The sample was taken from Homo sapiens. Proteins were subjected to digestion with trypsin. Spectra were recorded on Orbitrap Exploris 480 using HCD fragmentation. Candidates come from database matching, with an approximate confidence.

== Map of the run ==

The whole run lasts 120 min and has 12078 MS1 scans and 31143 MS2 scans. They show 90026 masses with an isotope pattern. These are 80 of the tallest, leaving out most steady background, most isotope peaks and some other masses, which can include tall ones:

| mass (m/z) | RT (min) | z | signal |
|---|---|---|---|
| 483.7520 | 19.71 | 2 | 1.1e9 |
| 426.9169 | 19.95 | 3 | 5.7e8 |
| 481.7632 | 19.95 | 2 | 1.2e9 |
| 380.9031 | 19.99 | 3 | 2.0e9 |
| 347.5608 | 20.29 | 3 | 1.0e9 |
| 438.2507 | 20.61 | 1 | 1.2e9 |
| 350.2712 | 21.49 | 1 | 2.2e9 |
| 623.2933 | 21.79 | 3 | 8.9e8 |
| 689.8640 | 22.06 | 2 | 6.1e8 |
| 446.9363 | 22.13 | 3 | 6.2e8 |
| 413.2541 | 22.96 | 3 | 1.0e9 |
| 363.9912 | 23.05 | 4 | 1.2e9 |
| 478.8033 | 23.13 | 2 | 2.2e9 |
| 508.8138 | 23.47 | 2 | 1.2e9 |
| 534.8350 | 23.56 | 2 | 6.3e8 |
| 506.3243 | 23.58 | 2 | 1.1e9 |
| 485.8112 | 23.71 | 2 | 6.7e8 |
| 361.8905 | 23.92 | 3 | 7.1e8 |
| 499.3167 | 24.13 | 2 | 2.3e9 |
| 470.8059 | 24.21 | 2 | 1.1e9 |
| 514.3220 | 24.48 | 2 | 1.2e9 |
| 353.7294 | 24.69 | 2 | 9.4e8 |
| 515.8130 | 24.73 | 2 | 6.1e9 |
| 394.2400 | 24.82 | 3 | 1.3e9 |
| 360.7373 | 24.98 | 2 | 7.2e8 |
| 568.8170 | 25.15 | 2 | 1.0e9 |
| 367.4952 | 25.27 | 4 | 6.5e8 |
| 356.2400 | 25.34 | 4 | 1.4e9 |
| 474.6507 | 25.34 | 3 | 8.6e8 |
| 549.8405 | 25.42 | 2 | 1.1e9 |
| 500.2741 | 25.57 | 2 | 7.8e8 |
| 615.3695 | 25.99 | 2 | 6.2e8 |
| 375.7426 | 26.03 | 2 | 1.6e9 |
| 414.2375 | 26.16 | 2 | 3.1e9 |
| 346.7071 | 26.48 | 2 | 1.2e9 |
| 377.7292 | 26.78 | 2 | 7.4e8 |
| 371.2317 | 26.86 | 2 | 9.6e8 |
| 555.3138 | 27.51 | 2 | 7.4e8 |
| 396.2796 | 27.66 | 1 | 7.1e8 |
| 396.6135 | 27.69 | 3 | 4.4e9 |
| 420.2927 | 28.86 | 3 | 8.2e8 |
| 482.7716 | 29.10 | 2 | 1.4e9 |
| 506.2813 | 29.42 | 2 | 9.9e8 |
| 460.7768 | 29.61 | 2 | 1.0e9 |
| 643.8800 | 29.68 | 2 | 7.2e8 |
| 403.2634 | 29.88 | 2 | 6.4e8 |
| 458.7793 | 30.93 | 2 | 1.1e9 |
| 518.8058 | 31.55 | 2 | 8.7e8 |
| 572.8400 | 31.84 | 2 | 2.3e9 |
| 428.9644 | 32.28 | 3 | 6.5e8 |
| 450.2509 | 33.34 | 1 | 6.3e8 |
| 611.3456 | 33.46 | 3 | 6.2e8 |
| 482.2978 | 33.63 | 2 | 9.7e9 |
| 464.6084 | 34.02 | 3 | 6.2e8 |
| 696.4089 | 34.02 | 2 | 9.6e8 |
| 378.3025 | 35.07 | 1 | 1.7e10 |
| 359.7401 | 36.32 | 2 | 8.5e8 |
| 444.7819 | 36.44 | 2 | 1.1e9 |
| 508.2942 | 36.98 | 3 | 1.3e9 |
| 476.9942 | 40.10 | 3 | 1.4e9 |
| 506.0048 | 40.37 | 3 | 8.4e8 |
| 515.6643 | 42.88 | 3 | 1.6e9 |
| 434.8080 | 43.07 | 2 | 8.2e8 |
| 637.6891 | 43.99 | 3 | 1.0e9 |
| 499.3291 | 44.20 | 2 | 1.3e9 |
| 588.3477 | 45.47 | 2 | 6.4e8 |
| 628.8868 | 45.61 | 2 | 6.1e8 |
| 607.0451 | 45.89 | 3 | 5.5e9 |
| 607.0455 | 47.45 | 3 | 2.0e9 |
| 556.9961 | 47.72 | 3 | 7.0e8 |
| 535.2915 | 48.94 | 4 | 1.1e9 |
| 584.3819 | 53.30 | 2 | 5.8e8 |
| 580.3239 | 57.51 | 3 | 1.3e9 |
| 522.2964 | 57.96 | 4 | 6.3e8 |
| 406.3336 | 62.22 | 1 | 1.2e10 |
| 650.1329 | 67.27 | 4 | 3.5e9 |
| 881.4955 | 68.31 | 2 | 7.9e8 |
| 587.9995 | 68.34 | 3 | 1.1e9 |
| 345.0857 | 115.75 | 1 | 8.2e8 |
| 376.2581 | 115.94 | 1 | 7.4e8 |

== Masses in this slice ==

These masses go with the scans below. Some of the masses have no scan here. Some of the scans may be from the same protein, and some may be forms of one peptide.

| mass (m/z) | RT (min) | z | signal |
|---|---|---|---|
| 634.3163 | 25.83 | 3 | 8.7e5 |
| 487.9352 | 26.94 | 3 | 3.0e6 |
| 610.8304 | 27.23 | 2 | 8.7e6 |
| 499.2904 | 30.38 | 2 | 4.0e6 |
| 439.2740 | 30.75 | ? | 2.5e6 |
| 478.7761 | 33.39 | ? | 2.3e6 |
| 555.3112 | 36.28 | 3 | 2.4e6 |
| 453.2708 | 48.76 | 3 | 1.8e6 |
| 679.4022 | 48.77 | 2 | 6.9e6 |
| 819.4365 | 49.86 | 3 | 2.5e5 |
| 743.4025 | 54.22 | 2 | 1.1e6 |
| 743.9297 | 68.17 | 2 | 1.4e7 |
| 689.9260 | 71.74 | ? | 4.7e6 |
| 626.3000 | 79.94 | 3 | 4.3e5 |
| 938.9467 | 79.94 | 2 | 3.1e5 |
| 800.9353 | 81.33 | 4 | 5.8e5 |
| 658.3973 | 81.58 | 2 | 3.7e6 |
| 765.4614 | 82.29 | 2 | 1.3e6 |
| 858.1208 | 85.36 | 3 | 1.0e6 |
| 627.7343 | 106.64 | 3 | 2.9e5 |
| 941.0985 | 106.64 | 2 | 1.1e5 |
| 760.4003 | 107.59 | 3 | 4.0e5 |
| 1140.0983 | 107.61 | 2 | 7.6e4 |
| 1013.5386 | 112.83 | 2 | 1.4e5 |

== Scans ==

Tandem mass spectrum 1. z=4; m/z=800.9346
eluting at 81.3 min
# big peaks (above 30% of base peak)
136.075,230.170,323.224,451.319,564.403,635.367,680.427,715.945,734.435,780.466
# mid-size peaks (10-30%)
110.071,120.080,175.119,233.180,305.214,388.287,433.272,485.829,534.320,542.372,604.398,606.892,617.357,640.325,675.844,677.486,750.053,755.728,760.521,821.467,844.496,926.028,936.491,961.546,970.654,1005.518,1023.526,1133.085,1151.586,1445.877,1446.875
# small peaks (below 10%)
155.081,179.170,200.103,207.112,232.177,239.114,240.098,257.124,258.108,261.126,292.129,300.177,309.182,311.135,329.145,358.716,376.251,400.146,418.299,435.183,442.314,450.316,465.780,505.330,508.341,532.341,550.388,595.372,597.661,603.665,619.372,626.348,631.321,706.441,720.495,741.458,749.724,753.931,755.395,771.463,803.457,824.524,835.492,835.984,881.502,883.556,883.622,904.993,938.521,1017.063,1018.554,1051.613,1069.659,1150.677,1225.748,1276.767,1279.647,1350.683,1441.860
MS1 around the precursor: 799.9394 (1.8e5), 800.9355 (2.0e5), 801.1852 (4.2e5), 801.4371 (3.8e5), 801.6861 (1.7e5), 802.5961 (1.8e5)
What each peak is: y1 451.319 | y2 883.622 | y2++ 442.314 | y3 970.654 | y3++ 485.829 | y4++ 542.372 | y5++ 606.892 | y6++ 680.427 | y7++ 715.945 | y8++ 780.466 | y9++ 844.496 | y10++ 926.028 | y11++ 961.546 | b1 433.272 | b2 534.320 | b3 635.367 | b4 734.435 | b5 821.467 | b6 936.491 | b7 1023.526 | b8 1151.586 | b9 1279.647 | b10 1350.683 | y8-H2O++ 771.463 | y9-H2O++ 835.492 | y9-NH3++ 835.984 | y12-NH3++ 1017.063 | b3-H2O 617.357 | b5-H2O 803.457 | b7-H2O 1005.518 | a4 706.441 | internal-QA 200.103 | internal-QE-H2O 240.098 | internal-QQ 257.124 | internal-QE 258.108 | internal-YQ 292.129 | internal-QEA-H2O 311.135 | internal-QEA 329.145 | imm F 120.080 | imm Y 136.075 | cleaved tag 305.214
Matches:
1) [TMTpro]-QTTVSN[Deamidated]SQQAYQEAFEISK[TMTpro]K[TMTpro] [0.99]

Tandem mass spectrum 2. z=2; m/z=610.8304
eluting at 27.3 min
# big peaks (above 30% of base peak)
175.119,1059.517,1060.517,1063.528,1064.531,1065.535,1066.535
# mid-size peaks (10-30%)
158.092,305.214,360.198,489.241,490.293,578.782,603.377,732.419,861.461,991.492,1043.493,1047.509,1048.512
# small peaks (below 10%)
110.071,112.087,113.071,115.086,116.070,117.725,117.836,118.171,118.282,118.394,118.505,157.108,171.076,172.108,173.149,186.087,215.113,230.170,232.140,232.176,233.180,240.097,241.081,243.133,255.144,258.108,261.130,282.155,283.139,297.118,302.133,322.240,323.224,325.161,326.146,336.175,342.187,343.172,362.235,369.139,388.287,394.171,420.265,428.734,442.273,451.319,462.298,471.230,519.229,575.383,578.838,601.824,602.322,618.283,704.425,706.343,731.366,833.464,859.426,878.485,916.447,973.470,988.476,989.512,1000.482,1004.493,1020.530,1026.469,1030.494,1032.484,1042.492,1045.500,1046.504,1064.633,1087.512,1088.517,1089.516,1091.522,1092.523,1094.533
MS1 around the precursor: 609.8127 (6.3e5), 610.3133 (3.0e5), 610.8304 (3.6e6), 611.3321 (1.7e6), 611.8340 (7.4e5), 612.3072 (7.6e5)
What each peak is: y1 175.119 | y2 232.140 | y3 360.198 | y4 489.241 | y5 618.283 | y6 731.366 | y7 859.426 | b1 362.235 | b2 490.293 | b3 603.377 | b4 732.419 | b5 861.461 | b6 989.512 | y1-H2O 157.108 | y1-NH3 158.092 | y2-NH3 215.113 | y3-H2O 342.187 | y3-NH3 343.172 | y4-H2O 471.230 | a2 462.298 | a3 575.383 | a4 704.425 | a5 833.464 | parent-H2O++ 601.824 | parent-NH3++ 602.322 | imm R-NH3 112.087 | cleaved tag 305.214
Matches:
1) [TMTpro]-GQLEEQGR [0.99]

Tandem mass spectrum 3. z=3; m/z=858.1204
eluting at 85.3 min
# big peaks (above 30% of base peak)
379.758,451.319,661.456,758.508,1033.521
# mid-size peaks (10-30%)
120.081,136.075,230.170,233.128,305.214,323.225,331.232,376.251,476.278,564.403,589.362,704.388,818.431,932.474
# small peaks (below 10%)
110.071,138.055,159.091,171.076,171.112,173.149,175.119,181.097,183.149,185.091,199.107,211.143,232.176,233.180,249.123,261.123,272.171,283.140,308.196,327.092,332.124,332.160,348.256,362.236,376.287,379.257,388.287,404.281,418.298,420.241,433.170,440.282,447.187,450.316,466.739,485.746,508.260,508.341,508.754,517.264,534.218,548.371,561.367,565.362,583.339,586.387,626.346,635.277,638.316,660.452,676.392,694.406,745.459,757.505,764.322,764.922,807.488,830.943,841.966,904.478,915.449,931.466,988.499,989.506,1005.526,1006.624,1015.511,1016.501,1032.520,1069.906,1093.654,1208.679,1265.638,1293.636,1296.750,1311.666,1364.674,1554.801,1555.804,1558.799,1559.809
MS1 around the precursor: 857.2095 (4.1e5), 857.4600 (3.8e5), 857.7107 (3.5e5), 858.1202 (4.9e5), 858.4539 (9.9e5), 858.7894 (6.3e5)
What each peak is: y1 451.319 | y2 564.403 | y3 661.456 | y3++ 331.232 | y4 758.508 | y4++ 379.758 | y6 1006.624 | y7 1093.654 | y8 1208.679 | b1 362.236 | b2 476.278 | b3 589.362 | b4 704.388 | b5 818.431 | b6 932.474 | b7 1033.521 | b9 1293.636 | b10 1364.674 | b6-NH3 915.449 | b7-H2O 1015.511 | b7-NH3 1016.501 | a3 561.367 | a4 676.392 | a6 904.478 | a7 1005.526 | a9 1265.638 | internal-TP-CO 171.112 | internal-TP-H2O 181.097 | internal-PI-CO 183.149 | internal-TP 199.107 | internal-PI 211.143 | internal-PY-CO 233.128 | internal-FT 249.123 | internal-PY 261.123 | internal-PPI 308.196 | internal-PYA 332.160 | internal-PYAN[Deamidated] 447.187 | internal-PYAN[Deamidated]S 534.218 | imm F 120.081 | imm Y 136.075 | cleaved tag 305.214
Matches:
1) [TMTpro]-GNIDNNTPYAN[Deamidated]SFTPPIK[TMTpro] [0.99]

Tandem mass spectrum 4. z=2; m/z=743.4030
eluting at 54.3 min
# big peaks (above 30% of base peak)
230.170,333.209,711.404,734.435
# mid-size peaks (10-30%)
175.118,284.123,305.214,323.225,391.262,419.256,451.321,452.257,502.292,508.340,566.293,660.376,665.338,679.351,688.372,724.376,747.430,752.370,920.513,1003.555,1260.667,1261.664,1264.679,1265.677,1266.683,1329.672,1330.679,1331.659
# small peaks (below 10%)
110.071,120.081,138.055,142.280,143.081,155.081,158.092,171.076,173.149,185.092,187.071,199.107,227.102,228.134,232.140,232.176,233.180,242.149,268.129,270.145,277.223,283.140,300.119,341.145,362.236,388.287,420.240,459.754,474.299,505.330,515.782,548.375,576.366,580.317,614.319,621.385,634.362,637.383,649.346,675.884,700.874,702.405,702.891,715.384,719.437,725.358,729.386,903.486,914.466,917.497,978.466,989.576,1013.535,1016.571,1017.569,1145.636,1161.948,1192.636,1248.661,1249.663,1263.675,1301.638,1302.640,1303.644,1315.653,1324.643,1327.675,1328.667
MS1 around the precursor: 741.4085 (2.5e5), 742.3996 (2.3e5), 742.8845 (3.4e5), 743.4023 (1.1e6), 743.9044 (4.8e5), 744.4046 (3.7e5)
What each peak is: y1 451.321 | y2 508.340 | y3 637.383 | y4 734.435 | y5 920.513 | b1 419.256 | b2 566.293 | b3 752.370 | b5 978.466 | y5-NH3 903.486 | y6-CH4SO 1003.555 | b2-CH4SO 502.292 | b3-CH4SO 688.372 | b5-CH4SO 914.466 | a1 391.262 | a3 724.376 | parent-CH4SO++ 711.404 | internal-PEG 284.123 | cleaved tag 305.214
Matches:
1) [TMTpro]-NM[Oxidation]WPEGK[TMTpro] [0.99]

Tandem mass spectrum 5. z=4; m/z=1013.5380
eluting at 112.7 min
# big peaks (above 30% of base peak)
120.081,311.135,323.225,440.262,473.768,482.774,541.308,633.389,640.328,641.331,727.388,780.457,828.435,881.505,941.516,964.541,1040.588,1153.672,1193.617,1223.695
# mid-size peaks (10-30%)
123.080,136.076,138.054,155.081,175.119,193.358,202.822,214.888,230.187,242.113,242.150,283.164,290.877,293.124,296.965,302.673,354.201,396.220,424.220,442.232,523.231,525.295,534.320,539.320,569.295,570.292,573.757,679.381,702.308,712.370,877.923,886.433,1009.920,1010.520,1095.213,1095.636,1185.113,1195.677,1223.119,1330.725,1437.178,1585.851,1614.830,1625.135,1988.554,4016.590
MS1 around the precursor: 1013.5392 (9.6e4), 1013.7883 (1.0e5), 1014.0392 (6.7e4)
What each peak is: nothing assigned
Matches: no peptide assigned

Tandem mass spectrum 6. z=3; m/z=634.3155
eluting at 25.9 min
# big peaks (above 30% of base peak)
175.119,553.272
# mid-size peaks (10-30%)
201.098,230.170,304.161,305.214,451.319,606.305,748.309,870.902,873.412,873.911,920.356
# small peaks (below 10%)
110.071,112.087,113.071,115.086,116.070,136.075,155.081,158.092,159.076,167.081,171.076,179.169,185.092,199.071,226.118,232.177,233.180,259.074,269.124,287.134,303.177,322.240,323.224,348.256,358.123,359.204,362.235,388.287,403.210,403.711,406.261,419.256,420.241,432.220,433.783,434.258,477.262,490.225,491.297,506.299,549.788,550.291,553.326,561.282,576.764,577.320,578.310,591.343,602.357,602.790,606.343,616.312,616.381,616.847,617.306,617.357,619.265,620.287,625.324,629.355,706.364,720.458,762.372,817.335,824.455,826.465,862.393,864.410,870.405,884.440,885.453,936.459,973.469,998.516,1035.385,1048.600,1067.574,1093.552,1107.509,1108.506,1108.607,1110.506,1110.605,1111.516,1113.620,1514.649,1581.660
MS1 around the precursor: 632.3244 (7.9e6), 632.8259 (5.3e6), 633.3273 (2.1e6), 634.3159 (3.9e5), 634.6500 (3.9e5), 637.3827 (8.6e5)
What each peak is: y1 175.119 | y2 304.161 | y4 490.225 | y5 619.265 | y6 748.309 | y8 920.356 | y9 1035.385 | b1 434.258 | b2++ 433.783 | b3++ 491.297 | b5++ 577.320 | b7++ 706.364 | y1-NH3 158.092 | y2-NH3 287.134 | a1 406.261 | imm R-NH3 112.087 | cleaved tag 305.214
Matches:
1) [TMTpro]-EK[TMTpro]N[Deamidated]GN[Deamidated]EEGEER [0.99]

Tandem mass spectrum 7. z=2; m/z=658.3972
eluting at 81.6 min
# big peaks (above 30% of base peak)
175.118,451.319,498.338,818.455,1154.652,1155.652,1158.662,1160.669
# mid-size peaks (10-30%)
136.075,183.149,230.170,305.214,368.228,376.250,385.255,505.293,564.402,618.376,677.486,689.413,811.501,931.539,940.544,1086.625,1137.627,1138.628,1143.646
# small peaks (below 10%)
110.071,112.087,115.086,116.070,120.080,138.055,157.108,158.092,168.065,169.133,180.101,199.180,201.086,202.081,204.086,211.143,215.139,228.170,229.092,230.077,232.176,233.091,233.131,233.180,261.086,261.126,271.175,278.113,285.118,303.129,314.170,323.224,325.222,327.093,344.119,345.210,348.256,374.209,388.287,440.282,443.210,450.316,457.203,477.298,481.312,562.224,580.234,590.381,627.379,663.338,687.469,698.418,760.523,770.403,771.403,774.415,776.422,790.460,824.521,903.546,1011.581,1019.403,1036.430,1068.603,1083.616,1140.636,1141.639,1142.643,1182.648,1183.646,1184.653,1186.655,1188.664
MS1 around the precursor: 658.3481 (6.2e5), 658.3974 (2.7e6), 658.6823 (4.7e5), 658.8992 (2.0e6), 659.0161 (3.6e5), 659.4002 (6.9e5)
What each peak is: y1 175.118 | y3 385.255 | y4 498.338 | y5 627.379 | y6 698.418 | y7 811.501 | y8 940.544 | b1 376.250 | b2 505.293 | b3 618.376 | b4 689.413 | b5 818.455 | b6 931.539 | y1-H2O 157.108 | y1-NH3 158.092 | y2-NH3 271.175 | y3-NH3 368.228 | y4-NH3 481.312 | a1 348.256 | a2 477.298 | a3 590.381 | a5 790.460 | a6 903.546 | internal-ELA 314.170 | internal-ELAE 443.210 | imm R-NH3 112.087 | cleaved tag 305.214
Matches:
1) [TMTpro]-AELAELPLR [0.99]

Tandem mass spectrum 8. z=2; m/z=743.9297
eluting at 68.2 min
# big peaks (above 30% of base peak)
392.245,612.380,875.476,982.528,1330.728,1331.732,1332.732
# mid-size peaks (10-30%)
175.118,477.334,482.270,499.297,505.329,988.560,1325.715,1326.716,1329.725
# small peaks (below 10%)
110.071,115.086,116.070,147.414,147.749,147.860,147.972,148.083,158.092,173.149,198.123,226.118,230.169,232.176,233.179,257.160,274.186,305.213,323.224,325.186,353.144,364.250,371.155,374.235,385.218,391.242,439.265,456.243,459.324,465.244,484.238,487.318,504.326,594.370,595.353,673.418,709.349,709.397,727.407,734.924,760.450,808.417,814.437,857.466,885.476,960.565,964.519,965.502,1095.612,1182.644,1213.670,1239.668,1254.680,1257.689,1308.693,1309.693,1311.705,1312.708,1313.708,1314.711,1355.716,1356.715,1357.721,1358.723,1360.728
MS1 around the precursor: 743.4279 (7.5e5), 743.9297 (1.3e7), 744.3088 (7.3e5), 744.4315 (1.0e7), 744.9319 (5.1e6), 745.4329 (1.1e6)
What each peak is: y1 175.118 | y2 274.186 | y4 499.297 | y5 612.380 | y6 727.407 | y7 814.437 | y8 885.476 | y9 982.528 | y10 1095.612 | b1 392.245 | b2 505.329 | b4 673.418 | b5 760.450 | b6 875.476 | b7 988.560 | b9 1213.670 | y1-NH3 158.092 | y2-NH3 257.160 | y3-NH3 385.218 | y4-NH3 482.270 | y5-NH3 595.353 | y6-H2O 709.397 | y9-H2O 964.519 | y9-NH3 965.502 | b2-H2O 487.318 | b6-H2O 857.466 | a1 364.250 | a2 477.334 | a7 960.565 | parent-H2O++ 734.924 | internal-PQ-CO 198.123 | internal-PQ 226.118 | internal-PQV 325.186 | internal-PASD 371.155 | internal-PASDL 484.238 | cleaved tag 305.213
Matches:
1) [TMTpro]-SIPASDLPQVR [0.99]

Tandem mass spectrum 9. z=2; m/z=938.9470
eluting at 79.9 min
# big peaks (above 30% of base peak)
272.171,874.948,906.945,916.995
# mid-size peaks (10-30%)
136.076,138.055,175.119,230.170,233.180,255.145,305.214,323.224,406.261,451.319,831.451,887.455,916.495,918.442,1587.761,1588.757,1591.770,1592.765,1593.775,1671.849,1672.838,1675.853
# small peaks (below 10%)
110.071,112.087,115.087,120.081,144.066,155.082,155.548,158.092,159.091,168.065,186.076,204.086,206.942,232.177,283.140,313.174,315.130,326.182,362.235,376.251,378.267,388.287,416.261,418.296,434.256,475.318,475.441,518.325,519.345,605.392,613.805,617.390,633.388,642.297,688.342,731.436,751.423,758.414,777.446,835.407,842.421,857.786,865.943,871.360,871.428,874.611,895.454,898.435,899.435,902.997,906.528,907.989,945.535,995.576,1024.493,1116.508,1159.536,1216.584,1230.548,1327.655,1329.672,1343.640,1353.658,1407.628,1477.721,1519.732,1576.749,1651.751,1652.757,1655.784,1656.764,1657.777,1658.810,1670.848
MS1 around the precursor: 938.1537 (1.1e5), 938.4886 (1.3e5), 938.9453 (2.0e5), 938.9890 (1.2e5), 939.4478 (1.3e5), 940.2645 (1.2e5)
What each peak is: y1 175.119 | y2 272.171 | y5 688.342 | y6 835.407 | b1 406.261 | b2 519.345 | b3 633.388 | b5 895.454 | y1-NH3 158.092 | y2-NH3 255.145 | y7-CH4SO 918.442 | y11-CH4SO 1407.628 | b5-CH4SO 831.451 | a1 378.267 | a3 605.392 | parent-CH4SO++ 906.945 | imm R-NH3 112.087 | imm F 120.081 | imm W 159.091 | cleaved tag 305.214
Matches:
1) [TMTpro]-TLNM[Oxidation]DM[Oxidation]FTWEPR [0.85]

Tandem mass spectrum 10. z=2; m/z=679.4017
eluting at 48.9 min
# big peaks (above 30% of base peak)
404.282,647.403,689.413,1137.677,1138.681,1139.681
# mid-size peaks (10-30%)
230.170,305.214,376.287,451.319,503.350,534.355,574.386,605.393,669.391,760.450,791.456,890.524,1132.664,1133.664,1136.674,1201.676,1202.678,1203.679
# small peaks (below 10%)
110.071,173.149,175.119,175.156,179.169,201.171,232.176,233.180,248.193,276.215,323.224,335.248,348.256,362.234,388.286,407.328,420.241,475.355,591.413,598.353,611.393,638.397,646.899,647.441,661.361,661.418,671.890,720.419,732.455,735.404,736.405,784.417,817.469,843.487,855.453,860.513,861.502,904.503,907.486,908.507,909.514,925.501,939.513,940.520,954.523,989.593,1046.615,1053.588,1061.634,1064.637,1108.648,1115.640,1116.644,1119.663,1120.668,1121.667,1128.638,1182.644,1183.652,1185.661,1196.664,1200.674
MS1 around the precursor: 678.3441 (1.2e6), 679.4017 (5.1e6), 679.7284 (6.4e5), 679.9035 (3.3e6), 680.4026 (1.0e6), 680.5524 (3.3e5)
What each peak is: y1 451.319 | y2 598.353 | y3 669.391 | y4 784.417 | y5 855.453 | y6 954.523 | b1 404.282 | b2 503.350 | b3 574.386 | b4 689.413 | b5 760.450 | b6 907.486 | y2-CH4SO 534.355 | y3-CH4SO 605.393 | y4-CH4SO 720.419 | y5-CH4SO 791.456 | y6-CH4SO 890.524 | b6-CH4SO 843.487 | a1 376.287 | a2 475.355 | a4 661.418 | a5 732.455 | parent-CH4SO++ 647.403 | cleaved tag 305.214
Matches:
1) [TMTpro]-VVADAM[Oxidation]K[TMTpro] [0.99]

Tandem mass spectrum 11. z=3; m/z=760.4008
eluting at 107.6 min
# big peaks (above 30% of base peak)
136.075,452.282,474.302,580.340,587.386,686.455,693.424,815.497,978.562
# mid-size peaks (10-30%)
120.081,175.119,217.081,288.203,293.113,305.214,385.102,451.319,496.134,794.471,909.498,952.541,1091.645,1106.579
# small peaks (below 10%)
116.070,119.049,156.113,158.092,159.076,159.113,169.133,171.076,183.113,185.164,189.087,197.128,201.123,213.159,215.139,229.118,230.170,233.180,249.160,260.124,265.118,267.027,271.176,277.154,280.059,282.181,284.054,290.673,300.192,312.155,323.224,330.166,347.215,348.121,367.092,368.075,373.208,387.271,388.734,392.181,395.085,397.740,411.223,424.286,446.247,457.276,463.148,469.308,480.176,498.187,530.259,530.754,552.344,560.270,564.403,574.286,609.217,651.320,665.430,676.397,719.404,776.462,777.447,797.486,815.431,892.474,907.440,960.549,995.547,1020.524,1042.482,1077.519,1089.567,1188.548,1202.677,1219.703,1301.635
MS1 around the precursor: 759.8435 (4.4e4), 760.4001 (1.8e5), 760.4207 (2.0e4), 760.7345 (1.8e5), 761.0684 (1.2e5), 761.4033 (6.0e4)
What each peak is: y1 175.119 | y2 288.203 | y3 387.271 | y4 474.302 | y5 587.386 | y6 686.455 | y7 815.497 | y8 978.562 | y9 1091.645 | y10 1219.703 | b1 452.282 | b2 580.340 | b3 693.424 | b4 794.471 | b5 909.498 | b7 1188.548 | b8 1301.635 | y1-NH3 158.092 | y2-NH3 271.176 | y4-NH3 457.276 | y7-H2O 797.486 | y8-H2O 960.549 | y10-NH3 1202.677 | b3-NH3 676.397 | b4-H2O 776.462 | b4-NH3 777.447 | b5-NH3 892.474 | b6-H2O 1042.482 | a1 424.286 | a2 552.344 | a3 665.430 | internal-LS-H2O 183.113 | internal-VL-CO 185.164 | internal-TD-CO 189.087 | internal-LT-H2O 197.128 | internal-LS 201.123 | internal-VL 213.159 | internal-LT 215.139 | internal-TD 217.081 | internal-EV 229.118 | internal-IY-CO 249.160 | internal-YE-CO 265.118 | internal-DC[Trioxidation] 267.027 | internal-IY 277.154 | internal-C[Trioxidation]Q 280.059 | internal-VLS-H2O 282.181 | internal-YE 293.113 | internal-VLS 300.192 | internal-LTD-H2O 312.155 | internal-LTD 330.166 | internal-TDC[Trioxidation] 368.075 | internal-YEV 392.181 | internal-DC[Trioxidation]Q 395.085 | internal-TDC[Trioxidation]Q 496.134 | imm F 120.081 | imm Y 136.075 | cleaved tag 305.214
Matches:
1) [TMTpro]-FQLTDC[Trioxidation]QIYEVLSVIR [0.90]

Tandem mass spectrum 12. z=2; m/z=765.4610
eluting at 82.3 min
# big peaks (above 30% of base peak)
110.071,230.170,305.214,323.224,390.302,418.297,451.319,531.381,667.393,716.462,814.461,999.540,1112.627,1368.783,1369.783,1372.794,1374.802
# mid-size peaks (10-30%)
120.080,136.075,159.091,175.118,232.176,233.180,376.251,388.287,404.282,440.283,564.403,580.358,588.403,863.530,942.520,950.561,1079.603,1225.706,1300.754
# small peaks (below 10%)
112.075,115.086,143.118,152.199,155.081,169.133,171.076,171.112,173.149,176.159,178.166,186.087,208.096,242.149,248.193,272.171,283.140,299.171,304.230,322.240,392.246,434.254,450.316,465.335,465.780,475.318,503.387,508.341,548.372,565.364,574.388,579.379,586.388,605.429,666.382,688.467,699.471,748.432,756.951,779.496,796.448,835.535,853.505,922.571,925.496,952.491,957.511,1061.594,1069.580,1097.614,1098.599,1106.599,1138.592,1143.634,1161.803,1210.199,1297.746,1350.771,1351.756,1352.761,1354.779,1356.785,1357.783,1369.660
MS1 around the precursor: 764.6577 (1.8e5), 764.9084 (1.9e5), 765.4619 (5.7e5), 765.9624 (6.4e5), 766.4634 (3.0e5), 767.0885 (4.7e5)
What each peak is: y1 451.319 | y2 580.358 | y3 667.393 | y4 814.461 | y5 942.520 | y6 999.540 | y7 1112.627 | b1 418.297 | b2 531.381 | b3 588.403 | b4 716.462 | b5 863.530 | b6 950.561 | b7 1079.603 | y4-H2O 796.448 | y5-NH3 925.496 | b7-H2O 1061.594 | a1 390.302 | a2 503.387 | a4 688.467 | a5 835.535 | a6 922.571 | parent-NH3++ 756.951 | internal-LG-CO 143.118 | internal-LG 171.112 | internal-GQ 186.087 | internal-LGQ 299.171 | imm F 120.080 | cleaved tag 305.214
Matches:
1) [TMTpro]-LLGQFSEK[TMTpro] [0.99]

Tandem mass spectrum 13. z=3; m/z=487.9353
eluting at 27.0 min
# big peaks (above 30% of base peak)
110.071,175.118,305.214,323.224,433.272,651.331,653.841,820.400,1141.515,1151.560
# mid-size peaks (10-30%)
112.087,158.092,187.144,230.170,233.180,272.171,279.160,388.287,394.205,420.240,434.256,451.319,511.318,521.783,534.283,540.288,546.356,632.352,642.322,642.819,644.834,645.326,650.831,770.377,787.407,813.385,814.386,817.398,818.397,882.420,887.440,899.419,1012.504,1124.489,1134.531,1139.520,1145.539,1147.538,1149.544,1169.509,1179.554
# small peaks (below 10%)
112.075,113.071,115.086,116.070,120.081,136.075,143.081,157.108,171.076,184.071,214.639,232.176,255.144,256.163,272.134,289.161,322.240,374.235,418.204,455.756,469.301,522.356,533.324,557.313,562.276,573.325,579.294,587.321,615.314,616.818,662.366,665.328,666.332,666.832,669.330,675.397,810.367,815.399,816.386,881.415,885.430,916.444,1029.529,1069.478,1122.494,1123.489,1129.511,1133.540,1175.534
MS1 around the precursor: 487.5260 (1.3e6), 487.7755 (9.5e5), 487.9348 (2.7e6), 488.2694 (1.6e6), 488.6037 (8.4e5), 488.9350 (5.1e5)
What each peak is: y1 175.118 | y2 272.171 | y3++ 214.639 | y4 557.313 | y4++ 279.160 | y6 787.407 | y6++ 394.205 | y7 916.444 | y8 1029.529 | b1 433.272 | b2 546.356 | b3 675.397 | y1-H2O 157.108 | y1-NH3 158.092 | y2-NH3 255.144 | y4-NH3 540.288 | y5-NH3 669.330 | y6-NH3 770.377 | y7-NH3 899.419 | y8-NH3 1012.504 | imm R-NH3 112.087 | cleaved tag 305.214
Matches:
1) [TMTpro]-QIETQ[Deamidated]ERPR [0.99]

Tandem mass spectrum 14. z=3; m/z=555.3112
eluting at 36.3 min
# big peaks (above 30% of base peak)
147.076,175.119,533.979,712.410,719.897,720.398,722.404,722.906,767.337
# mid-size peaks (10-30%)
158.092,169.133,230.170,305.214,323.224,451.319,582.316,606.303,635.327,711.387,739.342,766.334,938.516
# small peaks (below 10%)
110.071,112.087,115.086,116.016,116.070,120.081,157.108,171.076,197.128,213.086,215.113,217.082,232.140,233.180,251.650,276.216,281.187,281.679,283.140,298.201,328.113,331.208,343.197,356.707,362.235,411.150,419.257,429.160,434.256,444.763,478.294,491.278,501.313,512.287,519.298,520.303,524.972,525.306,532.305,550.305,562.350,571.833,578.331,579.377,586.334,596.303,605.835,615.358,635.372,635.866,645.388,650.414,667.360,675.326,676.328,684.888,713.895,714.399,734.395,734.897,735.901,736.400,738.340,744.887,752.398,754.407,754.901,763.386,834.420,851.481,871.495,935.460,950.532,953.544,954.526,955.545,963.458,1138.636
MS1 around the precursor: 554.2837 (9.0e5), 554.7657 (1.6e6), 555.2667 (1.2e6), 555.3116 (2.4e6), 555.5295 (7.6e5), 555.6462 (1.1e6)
What each peak is: y1 175.119 | y2 232.140 | y3 331.208 | y5 501.313 | y6 615.358 | y7 712.410 | y7++ 356.707 | y9 955.545 | y11++ 578.331 | b1 362.235 | b3 596.303 | b8++ 582.316 | b10++ 667.360 | y1-H2O 157.108 | y1-NH3 158.092 | y2-NH3 215.113 | y8-NH3 851.481 | y9-NH3 938.516 | y11-NH3 1138.636 | b3-CH4SO 532.305 | b4-CH4SO 645.388 | b12-H2O++ 736.400 | parent-CH4SO+++ 533.979 | imm R-NH3 112.087 | cleaved tag 305.214
Matches:
1) [TMTpro]-GM[Oxidation]SISRPNAVVGR [0.99]

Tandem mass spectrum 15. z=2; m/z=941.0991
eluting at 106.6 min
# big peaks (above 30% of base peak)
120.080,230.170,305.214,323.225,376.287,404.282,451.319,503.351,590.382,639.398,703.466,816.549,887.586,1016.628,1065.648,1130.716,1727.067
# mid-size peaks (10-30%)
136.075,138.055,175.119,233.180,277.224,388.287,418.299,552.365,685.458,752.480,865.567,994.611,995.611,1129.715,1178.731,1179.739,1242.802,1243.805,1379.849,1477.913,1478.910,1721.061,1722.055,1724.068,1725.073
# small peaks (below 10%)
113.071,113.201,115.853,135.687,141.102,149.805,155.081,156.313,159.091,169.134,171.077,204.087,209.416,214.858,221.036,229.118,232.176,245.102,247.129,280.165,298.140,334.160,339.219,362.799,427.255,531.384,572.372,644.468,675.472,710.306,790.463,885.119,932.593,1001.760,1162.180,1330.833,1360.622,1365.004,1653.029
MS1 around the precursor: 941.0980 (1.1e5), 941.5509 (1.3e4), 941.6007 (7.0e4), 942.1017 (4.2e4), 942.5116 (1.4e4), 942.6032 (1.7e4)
What each peak is: y1 451.319 | y2 552.365 | y3 639.398 | y4 752.480 | y5 865.567 | y6 994.611 | y7 1065.648 | y8 1178.731 | y11 1477.913 | b1 404.282 | b2 503.351 | b3 590.382 | b4 703.466 | b5 816.549 | b6 887.586 | b7 1016.628 | b8 1129.715 | b9 1242.802 | b3-H2O 572.372 | b4-H2O 685.458 | a1 376.287 | a4 675.472 | parent-NH3++ 932.593 | internal-IIAE 427.255 | cleaved tag 305.214 | y6 M+1 995.611 | b8 M+1 1130.716 | y8 M+1 1179.739 | b9 M+1 1243.805 | y11 M+1 1478.910
Matches:
1) [TMTpro]-VVSIIAELLSTK[TMTpro] [0.99]

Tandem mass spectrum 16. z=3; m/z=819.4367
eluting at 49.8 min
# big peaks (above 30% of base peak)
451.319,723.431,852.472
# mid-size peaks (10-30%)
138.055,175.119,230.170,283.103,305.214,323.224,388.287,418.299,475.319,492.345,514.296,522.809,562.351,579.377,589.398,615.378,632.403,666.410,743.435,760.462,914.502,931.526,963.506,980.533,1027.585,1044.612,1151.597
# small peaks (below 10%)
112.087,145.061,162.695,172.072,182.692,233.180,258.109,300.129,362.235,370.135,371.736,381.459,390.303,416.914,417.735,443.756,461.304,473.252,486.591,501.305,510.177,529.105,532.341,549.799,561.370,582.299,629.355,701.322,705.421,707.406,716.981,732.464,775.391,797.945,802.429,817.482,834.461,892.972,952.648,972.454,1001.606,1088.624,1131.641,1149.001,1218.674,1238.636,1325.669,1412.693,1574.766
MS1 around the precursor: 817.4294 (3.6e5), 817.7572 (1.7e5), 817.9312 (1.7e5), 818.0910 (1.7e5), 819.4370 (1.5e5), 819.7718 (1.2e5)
What each peak is: y1 451.319 | y2 579.377 | y3 666.410 | y4 723.431 | y5 852.472 | y6 980.533 | y8 1151.597 | y9 1238.636 | y10 1325.669 | y11 1412.693 | b1 418.299 | b2 475.319 | b3 632.403 | b4 760.462 | b5 817.482 | b6 931.526 | b7 1044.612 | b7++ 522.809 | b8 1131.641 | b9 1218.674 | y2-H2O 561.370 | y2-NH3 562.351 | y4-H2O 705.421 | y5-H2O 834.461 | y5-H2O++ 417.735 | y6-NH3 963.506 | b3-NH3 615.378 | b4-NH3 743.435 | b6-NH3 914.502 | b7-NH3 1027.585 | b7-NH3++ 514.296 | a1 390.303 | a4 732.464 | internal-SG 145.061 | internal-GN 172.072 | internal-QE 258.109 | internal-QGN 300.129 | cleaved tag 305.214
Matches:
1) [TMTpro]-LGR[Deamidated]QGNLSSSGNQEGSQK[TMTpro] [0.50]
2) [TMTpro]-LGRQ[Deamidated]GNLSSSGNQEGSQK[TMTpro] [0.45]
The peaks do not settle the modification site.

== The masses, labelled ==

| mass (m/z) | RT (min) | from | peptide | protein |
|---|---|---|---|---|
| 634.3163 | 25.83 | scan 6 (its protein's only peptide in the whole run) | [TMTpro]-EK[TMTpro]N[Deamidated]GN[Deamidated]EEGEER | NOMO1 (or a close relative) (rests on one peptide) |
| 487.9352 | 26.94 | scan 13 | [TMTpro]-QIETQ[Deamidated]ERPR | SPTB |
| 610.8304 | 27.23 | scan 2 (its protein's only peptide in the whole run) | [TMTpro]-GQLEEQGR | FYCO1 (rests on one peptide) |
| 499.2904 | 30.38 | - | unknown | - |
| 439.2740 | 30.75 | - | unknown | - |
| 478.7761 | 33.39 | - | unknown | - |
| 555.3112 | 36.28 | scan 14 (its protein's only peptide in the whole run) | [TMTpro]-GM[Oxidation]SISRPNAVVGR | B4GALT1 (rests on one peptide) |
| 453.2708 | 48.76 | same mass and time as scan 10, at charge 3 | [TMTpro]-VVADAM[Oxidation]K[TMTpro] | MYO1D |
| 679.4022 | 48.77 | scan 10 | [TMTpro]-VVADAM[Oxidation]K[TMTpro] | MYO1D |
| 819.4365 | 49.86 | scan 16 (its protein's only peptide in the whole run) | [TMTpro]-LGR[Deamidated]QGNLSSSGNQEGSQK[TMTpro] (site uncertain) | FLG2, a contaminant (rests on one peptide) |
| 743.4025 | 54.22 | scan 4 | [TMTpro]-NM[Oxidation]WPEGK[TMTpro] | MYO1D |
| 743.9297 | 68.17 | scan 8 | [TMTpro]-SIPASDLPQVR | MYO1D |
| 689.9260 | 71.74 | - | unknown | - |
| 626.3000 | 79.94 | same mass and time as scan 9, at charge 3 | [TMTpro]-TLNM[Oxidation]DM[Oxidation]FTWEPR | EDIL3 |
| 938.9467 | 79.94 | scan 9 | [TMTpro]-TLNM[Oxidation]DM[Oxidation]FTWEPR | EDIL3 |
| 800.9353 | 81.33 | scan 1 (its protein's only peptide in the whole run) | [TMTpro]-QTTVSN[Deamidated]SQQAYQEAFEISK[TMTpro]K[TMTpro] | YWHAB (rests on one peptide) |
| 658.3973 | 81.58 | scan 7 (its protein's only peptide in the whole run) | [TMTpro]-AELAELPLR | VPS35 (rests on one peptide) |
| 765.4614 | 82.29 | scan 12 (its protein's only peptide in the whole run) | [TMTpro]-LLGQFSEK[TMTpro] | BLVRA (rests on one peptide) |
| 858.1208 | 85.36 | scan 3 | [TMTpro]-GNIDNNTPYAN[Deamidated]SFTPPIK[TMTpro] | EDIL3 |
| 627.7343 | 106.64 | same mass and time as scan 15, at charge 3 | [TMTpro]-VVSIIAELLSTK[TMTpro] | MYO1D |
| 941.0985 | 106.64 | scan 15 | [TMTpro]-VVSIIAELLSTK[TMTpro] | MYO1D |
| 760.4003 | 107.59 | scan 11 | [TMTpro]-FQLTDC[Trioxidation]QIYEVLSVIR | DPYSL2 |
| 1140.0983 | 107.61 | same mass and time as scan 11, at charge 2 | [TMTpro]-FQLTDC[Trioxidation]QIYEVLSVIR | DPYSL2 |
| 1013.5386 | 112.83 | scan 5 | unknown | - |

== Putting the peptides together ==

- Scans 3 and 9: 2 peptides of EGF-like repeat and discoidin I-like domain-containing protein 3 (EDIL3, O43854). These scans cover residues 273-290 and 343-354 of its 480 residues.
- Scans 4, 8, 10 and 15: 4 peptides of Unconventional myosin-Id (MYO1D, O94832). These scans cover residues 249-255, 296-307, 545-551 and 791-801 of its 1006 residues.